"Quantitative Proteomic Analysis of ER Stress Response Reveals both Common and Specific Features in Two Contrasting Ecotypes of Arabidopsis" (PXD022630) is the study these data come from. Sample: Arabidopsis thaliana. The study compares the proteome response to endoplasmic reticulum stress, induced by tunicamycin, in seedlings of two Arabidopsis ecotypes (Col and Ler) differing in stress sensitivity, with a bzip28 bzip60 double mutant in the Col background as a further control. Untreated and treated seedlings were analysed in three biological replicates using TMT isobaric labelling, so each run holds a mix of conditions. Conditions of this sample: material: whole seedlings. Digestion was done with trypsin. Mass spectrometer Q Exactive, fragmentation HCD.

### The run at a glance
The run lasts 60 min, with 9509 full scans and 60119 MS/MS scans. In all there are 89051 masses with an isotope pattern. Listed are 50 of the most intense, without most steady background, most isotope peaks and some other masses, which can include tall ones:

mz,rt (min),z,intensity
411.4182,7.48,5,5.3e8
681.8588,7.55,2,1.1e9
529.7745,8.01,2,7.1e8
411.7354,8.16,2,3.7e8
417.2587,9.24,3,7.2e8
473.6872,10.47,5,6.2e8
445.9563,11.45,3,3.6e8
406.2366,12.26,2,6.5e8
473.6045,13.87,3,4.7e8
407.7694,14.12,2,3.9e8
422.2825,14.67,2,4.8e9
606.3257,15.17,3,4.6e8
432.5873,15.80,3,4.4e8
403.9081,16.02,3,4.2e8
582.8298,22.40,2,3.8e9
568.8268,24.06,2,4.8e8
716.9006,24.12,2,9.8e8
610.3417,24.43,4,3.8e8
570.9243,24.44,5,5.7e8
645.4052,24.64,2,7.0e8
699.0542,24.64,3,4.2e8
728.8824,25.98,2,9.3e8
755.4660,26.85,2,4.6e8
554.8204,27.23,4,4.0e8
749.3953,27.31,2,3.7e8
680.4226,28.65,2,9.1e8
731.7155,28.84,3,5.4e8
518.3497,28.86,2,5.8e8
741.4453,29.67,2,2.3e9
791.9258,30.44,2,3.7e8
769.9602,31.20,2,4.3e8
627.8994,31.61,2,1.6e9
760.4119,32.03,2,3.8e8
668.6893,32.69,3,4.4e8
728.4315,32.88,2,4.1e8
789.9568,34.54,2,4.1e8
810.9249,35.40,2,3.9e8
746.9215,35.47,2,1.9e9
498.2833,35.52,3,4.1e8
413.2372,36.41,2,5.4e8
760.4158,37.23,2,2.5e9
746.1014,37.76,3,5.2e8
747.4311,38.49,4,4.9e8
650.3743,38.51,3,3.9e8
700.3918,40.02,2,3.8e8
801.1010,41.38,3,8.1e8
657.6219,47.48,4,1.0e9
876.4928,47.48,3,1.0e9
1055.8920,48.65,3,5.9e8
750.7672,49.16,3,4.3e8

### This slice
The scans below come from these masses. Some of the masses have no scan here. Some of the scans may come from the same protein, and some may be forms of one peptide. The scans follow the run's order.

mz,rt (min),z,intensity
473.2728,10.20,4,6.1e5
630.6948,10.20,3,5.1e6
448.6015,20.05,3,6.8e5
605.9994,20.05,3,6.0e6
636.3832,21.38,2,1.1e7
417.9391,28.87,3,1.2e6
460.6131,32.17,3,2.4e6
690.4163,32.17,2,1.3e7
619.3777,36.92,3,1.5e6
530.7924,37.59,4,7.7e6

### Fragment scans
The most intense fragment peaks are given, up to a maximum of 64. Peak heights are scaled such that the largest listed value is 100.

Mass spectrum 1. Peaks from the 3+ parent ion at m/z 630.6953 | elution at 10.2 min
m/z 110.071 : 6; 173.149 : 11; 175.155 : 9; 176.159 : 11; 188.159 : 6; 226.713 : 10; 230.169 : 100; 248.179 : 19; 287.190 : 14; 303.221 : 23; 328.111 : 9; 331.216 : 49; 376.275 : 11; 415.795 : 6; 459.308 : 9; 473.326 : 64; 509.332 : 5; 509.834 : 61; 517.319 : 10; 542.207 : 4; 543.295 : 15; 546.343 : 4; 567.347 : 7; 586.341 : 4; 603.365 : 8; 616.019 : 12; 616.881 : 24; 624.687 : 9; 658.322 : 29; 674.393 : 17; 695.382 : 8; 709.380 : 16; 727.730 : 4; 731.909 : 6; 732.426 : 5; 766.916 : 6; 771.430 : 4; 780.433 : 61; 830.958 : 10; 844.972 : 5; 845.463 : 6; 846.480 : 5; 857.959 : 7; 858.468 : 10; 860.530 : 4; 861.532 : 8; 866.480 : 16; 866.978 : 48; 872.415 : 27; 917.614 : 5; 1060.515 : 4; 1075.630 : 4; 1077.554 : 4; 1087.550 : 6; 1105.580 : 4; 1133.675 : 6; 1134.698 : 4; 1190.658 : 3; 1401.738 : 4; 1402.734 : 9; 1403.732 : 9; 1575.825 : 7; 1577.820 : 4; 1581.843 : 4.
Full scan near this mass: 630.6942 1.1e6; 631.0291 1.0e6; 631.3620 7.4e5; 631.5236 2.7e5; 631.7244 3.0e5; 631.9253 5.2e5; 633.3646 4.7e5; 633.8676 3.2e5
Peaks accounted for: 376.275 [y1] | 473.326 [y2] | 415.795 [y3++] | 917.614 [y4] | 459.308 [y4++] | 509.834 [y5++] | 567.347 [y6++] | 616.881 [y7++] | 674.393 [y8++] | 731.909 [y9++] | 780.433 [y10++] | 331.216 [b1] | 543.295 [b3] | 658.322 [b4] | 872.415 [b6] | 709.380 [b9++] | 771.430 [y10-H2O++] | 303.221 [a1] | 624.687 [precursor-H2O+++] | 328.111 [internal PDD] | 542.207 [internal PDDVD] | 546.343 [internal TSK[TMT6plex]] | 230.169 [whole tag]
Suggested sequence: [TMT6plex]-TPDDVDTSK[TMT6plex]PK[TMT6plex] - firm, 99%

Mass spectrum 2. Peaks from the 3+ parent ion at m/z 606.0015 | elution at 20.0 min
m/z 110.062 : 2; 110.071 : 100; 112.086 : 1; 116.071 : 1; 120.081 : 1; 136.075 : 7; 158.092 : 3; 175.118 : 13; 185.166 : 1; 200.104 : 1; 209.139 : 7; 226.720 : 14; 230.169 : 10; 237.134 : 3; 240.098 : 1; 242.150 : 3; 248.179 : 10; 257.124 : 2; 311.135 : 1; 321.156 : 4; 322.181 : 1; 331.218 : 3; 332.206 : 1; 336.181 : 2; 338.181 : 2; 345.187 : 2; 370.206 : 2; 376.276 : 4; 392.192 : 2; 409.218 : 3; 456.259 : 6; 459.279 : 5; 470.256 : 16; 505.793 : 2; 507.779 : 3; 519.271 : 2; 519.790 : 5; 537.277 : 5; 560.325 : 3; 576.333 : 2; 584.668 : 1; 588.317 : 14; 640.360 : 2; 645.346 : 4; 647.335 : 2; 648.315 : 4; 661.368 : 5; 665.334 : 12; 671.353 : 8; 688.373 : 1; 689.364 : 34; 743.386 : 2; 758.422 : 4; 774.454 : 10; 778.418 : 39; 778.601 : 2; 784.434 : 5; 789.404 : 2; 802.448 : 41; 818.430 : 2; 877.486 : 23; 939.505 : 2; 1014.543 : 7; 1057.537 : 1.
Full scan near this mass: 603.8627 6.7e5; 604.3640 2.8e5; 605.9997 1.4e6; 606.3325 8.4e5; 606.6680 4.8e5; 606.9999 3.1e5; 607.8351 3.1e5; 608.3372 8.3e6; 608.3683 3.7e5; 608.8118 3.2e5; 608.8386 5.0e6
Peaks accounted for: 175.118 [y1] | 338.181 [y2] | 409.218 [y3] | 537.277 [y4] | 665.334 [y5] | 778.418 [y6] | 877.486 [y7] | 1014.543 [y8] | 507.779 [y8++] | 743.386 [y12++] | 331.218 [b1] | 459.279 [b2] | 588.317 [b3] | 689.364 [b4] | 802.448 [b5] | 939.505 [b6] | 470.256 [b6++] | 519.790 [b7++] | 576.333 [b8++] | 640.360 [b9++] | 158.092 [y1-NH3] | 321.156 [y2-NH3] | 392.192 [y3-NH3] | 519.271 [y4-H2O] | 671.353 [b4-H2O] | 784.434 [b5-H2O] | 560.325 [a3] | 661.368 [a4] | 774.454 [a5] | 200.104 [internal QA] | 209.139 [internal HV-CO] | 237.134 [internal HV] | 242.150 [internal LQ] | 257.124 [internal QQ] | 370.206 [internal LQQ] | 110.071 [immonium H] | 112.086 [immonium R-NH3] | 136.075 [immonium Y] | 230.169 [whole tag]
Suggested sequence: [TMT6plex]-TQETLHVLQQAYR - firm, 99%

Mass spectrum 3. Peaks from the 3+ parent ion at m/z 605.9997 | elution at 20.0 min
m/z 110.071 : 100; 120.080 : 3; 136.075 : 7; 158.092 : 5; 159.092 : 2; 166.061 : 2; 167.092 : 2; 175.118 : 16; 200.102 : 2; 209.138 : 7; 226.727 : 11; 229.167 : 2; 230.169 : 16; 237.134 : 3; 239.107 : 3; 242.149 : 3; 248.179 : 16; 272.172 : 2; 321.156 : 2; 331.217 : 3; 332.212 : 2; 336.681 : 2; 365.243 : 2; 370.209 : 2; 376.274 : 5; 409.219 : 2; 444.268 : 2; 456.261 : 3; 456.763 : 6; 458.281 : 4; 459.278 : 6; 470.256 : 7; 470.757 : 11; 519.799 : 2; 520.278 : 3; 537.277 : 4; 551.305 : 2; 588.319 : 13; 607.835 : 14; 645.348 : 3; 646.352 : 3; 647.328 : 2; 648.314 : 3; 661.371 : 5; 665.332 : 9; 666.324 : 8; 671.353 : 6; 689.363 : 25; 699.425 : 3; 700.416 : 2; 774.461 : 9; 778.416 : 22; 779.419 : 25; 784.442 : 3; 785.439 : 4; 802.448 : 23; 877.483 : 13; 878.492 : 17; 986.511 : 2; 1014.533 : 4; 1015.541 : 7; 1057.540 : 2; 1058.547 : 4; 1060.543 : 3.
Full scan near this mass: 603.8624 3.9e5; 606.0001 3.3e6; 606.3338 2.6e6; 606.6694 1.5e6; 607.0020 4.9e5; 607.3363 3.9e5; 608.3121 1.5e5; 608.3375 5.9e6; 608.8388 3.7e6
Same precursor as scan 2 and at about the same time. Shared peaks include that scan's b6++, y1, y3, y4, y5, y6, y7 and y8.
Peaks accounted for: 175.118 [y1] | 409.219 [y3] | 537.277 [y4] | 665.332 [y5] | 778.416 [y6] | 877.483 [y7] | 1014.533 [y8] | 331.217 [b1] | 459.278 [b2] | 588.319 [b3] | 689.363 [b4] | 802.448 [b5] | 470.256 [b6++] | 158.092 [y1-NH3] | 321.156 [y2-NH3] | 648.314 [y5-NH3] | 671.353 [b4-H2O] | 784.442 [b5-H2O] | 661.371 [a4] | 774.461 [a5] | 200.102 [internal QA] | 209.138 [internal HV-CO] | 237.134 [internal HV] | 242.149 [internal LQ] | 370.209 [internal LQQ] | 110.071 [immonium H] | 136.075 [immonium Y] | 230.169 [whole tag] | 666.324 [y5 13C]
Suggested sequence: [TMT6plex]-TQETLHVLQQAYR - firm, 99%

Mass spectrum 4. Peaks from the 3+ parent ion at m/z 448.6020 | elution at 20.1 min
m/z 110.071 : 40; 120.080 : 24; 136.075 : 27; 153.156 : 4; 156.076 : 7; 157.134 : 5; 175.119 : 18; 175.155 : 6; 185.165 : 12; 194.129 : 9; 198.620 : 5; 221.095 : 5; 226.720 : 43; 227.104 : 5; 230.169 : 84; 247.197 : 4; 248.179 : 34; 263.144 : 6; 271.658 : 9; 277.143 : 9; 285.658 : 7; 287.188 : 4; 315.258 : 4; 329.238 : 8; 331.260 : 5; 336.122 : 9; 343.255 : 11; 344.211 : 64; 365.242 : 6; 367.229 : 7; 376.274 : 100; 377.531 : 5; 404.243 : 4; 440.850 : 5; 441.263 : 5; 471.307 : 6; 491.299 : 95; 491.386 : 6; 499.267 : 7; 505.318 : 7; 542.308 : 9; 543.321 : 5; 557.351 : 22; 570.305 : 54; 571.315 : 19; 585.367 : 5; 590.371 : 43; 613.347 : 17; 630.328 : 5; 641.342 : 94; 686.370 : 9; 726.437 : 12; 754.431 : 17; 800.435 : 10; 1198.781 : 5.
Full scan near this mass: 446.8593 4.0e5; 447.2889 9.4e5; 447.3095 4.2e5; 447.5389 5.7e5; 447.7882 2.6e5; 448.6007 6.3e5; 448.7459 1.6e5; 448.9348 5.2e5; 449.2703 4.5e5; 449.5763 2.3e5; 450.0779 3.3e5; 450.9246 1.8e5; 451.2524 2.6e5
Peaks accounted for: 376.274 [y1] | 491.299 [y2] | 590.371 [y3] | 344.211 [b1] | 441.263 [b2] | 570.305 [b3] | 641.342 [b4] | 754.431 [b5] | 542.308 [a3] | 613.347 [a4] | 726.437 [a5] | 227.104 [internal PE] | 230.169 [whole tag] | 543.321 [a3 13C] | 571.315 [b3 13C]
Suggested sequence: [TMT6plex]-NPEALVDK[TMT6plex] - good, 95%

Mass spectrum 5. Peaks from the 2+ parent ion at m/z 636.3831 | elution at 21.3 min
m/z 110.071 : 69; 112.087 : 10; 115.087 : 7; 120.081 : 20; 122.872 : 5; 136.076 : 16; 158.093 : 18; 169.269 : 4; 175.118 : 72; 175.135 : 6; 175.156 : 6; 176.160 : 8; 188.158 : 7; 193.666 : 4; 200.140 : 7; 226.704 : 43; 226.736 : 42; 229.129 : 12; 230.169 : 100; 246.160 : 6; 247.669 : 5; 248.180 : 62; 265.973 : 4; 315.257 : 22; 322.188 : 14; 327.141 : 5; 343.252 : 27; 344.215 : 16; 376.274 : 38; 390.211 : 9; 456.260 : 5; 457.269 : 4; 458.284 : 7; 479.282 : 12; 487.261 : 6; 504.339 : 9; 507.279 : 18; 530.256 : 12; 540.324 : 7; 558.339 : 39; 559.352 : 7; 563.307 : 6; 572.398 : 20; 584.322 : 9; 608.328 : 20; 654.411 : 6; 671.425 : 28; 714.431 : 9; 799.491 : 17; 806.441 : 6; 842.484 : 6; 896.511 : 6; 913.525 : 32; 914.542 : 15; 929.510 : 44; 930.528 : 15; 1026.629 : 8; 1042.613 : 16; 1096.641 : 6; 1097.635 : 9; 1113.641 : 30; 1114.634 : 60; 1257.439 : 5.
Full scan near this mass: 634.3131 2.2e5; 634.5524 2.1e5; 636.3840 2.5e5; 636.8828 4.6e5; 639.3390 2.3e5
Peaks accounted for: 175.118 [y1] | 246.160 [y2] | 714.431 [y6] | 842.484 [y7] | 929.510 [y8] | 343.252 [b1] | 558.339 [b3] | 671.425 [b4] | 799.491 [b5] | 913.525 [b6] | 1026.629 [b7] | 1097.635 [b8] | 158.093 [y1-NH3] | 229.129 [y2-NH3] | 456.260 [y4-NH3] | 584.322 [y5-NH3] | 540.324 [b3-H2O] | 654.411 [b4-NH3] | 896.511 [b6-NH3] | 315.257 [a1] | 112.087 [immonium R-NH3] | 230.169 [whole tag] | 559.352 [b3 13C] | 914.542 [b6 13C] | 930.528 [y8 13C]
Suggested sequence: [TMT6plex]-ISQLQNIAR - firm, 99%

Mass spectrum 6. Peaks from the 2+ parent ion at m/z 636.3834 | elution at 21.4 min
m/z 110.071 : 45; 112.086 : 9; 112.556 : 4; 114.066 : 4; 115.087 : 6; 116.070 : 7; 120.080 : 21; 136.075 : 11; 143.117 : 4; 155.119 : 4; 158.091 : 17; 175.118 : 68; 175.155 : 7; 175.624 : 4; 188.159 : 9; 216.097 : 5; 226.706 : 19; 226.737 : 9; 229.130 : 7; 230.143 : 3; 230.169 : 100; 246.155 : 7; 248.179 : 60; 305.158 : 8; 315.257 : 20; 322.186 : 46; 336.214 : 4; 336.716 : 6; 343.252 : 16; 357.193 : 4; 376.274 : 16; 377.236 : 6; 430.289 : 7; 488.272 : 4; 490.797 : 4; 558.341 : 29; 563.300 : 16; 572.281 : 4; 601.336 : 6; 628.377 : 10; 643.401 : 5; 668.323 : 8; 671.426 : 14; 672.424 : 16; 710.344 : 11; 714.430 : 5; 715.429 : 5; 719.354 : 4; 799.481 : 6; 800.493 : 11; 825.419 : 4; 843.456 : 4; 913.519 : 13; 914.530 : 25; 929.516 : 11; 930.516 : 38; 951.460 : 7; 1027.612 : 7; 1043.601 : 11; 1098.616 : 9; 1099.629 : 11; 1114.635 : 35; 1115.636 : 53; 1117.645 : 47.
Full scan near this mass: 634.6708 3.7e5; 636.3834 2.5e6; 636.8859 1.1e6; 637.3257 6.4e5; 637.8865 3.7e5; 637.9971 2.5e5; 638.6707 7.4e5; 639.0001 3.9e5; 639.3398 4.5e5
Same precursor as scan 5 and at about the same time. The peaks in common include scan 5's b3, b4, b5, b6, y1, y2, y6 and y8.
Peaks accounted for: 175.118 [y1] | 246.155 [y2] | 601.336 [y5] | 714.430 [y6] | 929.516 [y8] | 343.252 [b1] | 430.289 [b2] | 558.341 [b3] | 671.426 [b4] | 799.481 [b5] | 913.519 [b6] | 158.091 [y1-NH3] | 229.130 [y2-NH3] | 315.257 [a1] | 112.086 [immonium R-NH3] | 230.169 [whole tag]
Suggested sequence: [TMT6plex]-ISQLQNIAR - firm, 99%

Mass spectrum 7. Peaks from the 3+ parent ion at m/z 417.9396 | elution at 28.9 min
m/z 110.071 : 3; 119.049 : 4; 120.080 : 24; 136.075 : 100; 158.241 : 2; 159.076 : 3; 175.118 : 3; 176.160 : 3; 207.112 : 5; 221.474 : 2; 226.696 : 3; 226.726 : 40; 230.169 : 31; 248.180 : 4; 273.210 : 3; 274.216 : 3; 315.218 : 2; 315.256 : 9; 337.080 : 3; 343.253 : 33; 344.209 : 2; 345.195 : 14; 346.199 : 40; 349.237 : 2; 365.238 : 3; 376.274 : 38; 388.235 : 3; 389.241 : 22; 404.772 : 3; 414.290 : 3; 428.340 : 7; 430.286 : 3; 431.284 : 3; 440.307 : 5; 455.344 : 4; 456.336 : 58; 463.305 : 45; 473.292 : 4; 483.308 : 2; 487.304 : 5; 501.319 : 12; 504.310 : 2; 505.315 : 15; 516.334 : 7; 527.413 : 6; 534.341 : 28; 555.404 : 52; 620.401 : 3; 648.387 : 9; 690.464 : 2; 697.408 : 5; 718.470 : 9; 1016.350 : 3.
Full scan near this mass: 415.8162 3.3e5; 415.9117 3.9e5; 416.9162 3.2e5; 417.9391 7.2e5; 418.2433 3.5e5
Peaks accounted for: 376.274 [y1] | 463.305 [y2] | 534.341 [y3] | 697.408 [y4] | 343.253 [b1] | 456.336 [b2] | 555.404 [b3] | 718.470 [b4] | 516.334 [y3-H2O] | 315.256 [a1] | 428.340 [a2] | 527.413 [a3] | 690.464 [a4] | 159.076 [internal AS] | 136.075 [immonium Y] | 230.169 [whole tag]
Suggested sequence: [TMT6plex]-LLVYASK[TMT6plex] - firm, 99%

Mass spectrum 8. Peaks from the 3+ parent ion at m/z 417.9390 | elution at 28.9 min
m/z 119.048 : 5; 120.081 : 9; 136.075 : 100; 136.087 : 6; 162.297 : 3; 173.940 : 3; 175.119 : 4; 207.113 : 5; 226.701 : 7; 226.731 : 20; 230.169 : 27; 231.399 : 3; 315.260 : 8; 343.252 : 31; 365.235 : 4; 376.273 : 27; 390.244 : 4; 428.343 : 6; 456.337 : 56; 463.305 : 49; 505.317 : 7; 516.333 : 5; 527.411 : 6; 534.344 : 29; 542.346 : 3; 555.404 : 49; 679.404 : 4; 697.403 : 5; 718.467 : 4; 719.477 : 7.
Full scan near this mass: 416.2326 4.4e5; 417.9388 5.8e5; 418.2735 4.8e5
The same precursor as scan 7 and at about the same time. Recurring here: scan 7's b1, b2, b3, b4, y1, y2, y3 and y4.
Peaks accounted for: 376.273 [y1] | 463.305 [y2] | 534.344 [y3] | 697.403 [y4] | 343.252 [b1] | 456.337 [b2] | 555.404 [b3] | 718.467 [b4] | 516.333 [y3-H2O] | 679.404 [y4-H2O] | 315.260 [a1] | 428.343 [a2] | 527.411 [a3] | 136.075 [immonium Y] | 230.169 [whole tag]
Suggested sequence: [TMT6plex]-LLVYASK[TMT6plex] - firm, 99%

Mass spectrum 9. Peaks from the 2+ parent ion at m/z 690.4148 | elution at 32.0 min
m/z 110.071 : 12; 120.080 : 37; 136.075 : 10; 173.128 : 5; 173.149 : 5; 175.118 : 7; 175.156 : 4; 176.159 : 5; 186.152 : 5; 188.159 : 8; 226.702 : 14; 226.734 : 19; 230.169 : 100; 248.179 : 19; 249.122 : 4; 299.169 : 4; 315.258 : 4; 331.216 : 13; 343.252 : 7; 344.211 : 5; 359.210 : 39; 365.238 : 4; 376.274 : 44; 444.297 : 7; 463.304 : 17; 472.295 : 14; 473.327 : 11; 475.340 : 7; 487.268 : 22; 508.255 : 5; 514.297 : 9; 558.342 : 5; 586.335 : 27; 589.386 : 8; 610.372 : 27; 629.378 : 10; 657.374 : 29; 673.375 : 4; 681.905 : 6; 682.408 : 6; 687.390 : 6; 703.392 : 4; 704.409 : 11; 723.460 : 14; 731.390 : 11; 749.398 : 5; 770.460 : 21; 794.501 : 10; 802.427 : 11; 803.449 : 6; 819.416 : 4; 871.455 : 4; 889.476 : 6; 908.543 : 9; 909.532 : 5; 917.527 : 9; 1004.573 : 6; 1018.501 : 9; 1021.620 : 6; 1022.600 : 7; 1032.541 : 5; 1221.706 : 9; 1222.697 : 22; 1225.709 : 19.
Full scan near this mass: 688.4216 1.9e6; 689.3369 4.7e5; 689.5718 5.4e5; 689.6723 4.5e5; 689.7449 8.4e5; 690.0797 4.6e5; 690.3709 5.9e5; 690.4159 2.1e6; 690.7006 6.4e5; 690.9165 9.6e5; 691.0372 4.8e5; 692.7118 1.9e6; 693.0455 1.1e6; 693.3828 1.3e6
Peaks accounted for: 376.274 [y1] | 463.304 [y2] | 610.372 [y3] | 723.460 [y4] | 794.501 [y5] | 908.543 [y6] | 1021.620 [y7] | 359.210 [b1] | 472.295 [b2] | 586.335 [b3] | 657.374 [b4] | 770.460 [b5] | 917.527 [b6] | 1004.573 [b7] | 331.216 [a1] | 444.297 [a2] | 558.342 [a3] | 629.378 [a4] | 681.905 [precursor-NH3++] | 299.169 [internal LNA] | 120.080 [immonium F] | 230.169 [whole tag] | 682.408 [precursor-NH3++ 13C] | 909.532 [y6 13C]
Suggested sequence: [TMT6plex]-ELNAIFSK[TMT6plex] - firm, 99%

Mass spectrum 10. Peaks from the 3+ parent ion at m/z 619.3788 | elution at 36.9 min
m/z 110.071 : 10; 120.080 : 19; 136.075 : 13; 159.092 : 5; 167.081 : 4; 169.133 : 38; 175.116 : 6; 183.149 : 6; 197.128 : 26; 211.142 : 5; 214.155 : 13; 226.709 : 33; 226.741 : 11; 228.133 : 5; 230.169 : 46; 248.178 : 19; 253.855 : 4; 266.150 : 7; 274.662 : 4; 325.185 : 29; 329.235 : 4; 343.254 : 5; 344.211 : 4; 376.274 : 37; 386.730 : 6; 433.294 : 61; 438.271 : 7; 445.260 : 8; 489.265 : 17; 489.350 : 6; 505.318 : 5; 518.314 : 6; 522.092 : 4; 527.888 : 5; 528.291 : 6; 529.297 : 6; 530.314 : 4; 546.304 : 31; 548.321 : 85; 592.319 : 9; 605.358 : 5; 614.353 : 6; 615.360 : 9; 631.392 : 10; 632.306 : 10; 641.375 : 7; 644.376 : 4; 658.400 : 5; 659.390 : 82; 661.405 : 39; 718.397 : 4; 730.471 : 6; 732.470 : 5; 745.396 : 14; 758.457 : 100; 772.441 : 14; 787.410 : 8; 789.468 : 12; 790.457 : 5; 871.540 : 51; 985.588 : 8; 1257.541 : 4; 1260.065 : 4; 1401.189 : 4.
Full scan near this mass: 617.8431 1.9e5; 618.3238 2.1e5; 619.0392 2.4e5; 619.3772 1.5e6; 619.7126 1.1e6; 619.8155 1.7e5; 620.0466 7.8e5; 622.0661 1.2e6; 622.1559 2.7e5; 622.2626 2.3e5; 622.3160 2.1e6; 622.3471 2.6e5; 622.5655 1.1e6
Peaks accounted for: 376.274 [y1] | 433.294 [y2] | 548.321 [y3] | 274.662 [y3++] | 661.405 [y4] | 789.468 [y5] | 985.588 [y7] | 344.211 [b1] | 445.260 [b2] | 546.304 [b3] | 659.390 [b4] | 758.457 [b5] | 871.540 [b6] | 530.314 [y3-H2O] | 266.150 [y3-NH3++] | 644.376 [y4-NH3] | 772.441 [y5-NH3] | 528.291 [b3-H2O] | 641.375 [b4-H2O] | 518.314 [a3] | 631.392 [a4] | 730.471 [a5] | 169.133 [internal PV-CO] | 183.149 [internal LP-CO] | 197.128 [internal PV] | 211.142 [internal LP] | 228.133 [internal VQ] | 325.185 [internal PVQ] | 438.271 [internal LPVQ] | 230.169 [whole tag] | 790.457 [y5 13C]
Suggested sequence: [TMT6plex]-NTTIVLPVQIN[Deamidated]GK[TMT6plex] - firm, 99%

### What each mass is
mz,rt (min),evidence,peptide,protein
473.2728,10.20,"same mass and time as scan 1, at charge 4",[TMT6plex]-TPDDVDTSK[TMT6plex]PK[TMT6plex],EMB2369
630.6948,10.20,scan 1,[TMT6plex]-TPDDVDTSK[TMT6plex]PK[TMT6plex],EMB2369
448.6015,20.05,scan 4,[TMT6plex]-NPEALVDK[TMT6plex],EMB2369
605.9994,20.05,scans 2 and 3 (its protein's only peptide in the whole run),[TMT6plex]-TQETLHVLQQAYR,DRP3A (rests on one peptide)
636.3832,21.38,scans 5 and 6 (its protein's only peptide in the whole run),[TMT6plex]-ISQLQNIAR,ALDH3I1 (rests on one peptide)
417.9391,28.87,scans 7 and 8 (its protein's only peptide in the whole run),[TMT6plex]-LLVYASK[TMT6plex],EMB2360 (rests on one peptide)
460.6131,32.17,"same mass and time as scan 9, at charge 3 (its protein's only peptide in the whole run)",[TMT6plex]-ELNAIFSK[TMT6plex],CREG-like beta-barrel domain-containing protein (A0A178VLY9) (rests on one peptide)
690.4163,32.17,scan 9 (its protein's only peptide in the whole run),[TMT6plex]-ELNAIFSK[TMT6plex],CREG-like beta-barrel domain-containing protein (A0A178VLY9) (rests on one peptide)
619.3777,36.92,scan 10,[TMT6plex]-NTTIVLPVQIN[Deamidated]GK[TMT6plex],EMB2369
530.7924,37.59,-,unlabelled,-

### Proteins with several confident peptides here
- Scans 1, 4 and 10: 3 peptides of Leucine--tRNA ligase, chloroplastic/mitochondrial (EMB2369, Q9XEA0). These scans cover residues 106-116, 608-615 and 901-913 of its 973 residues.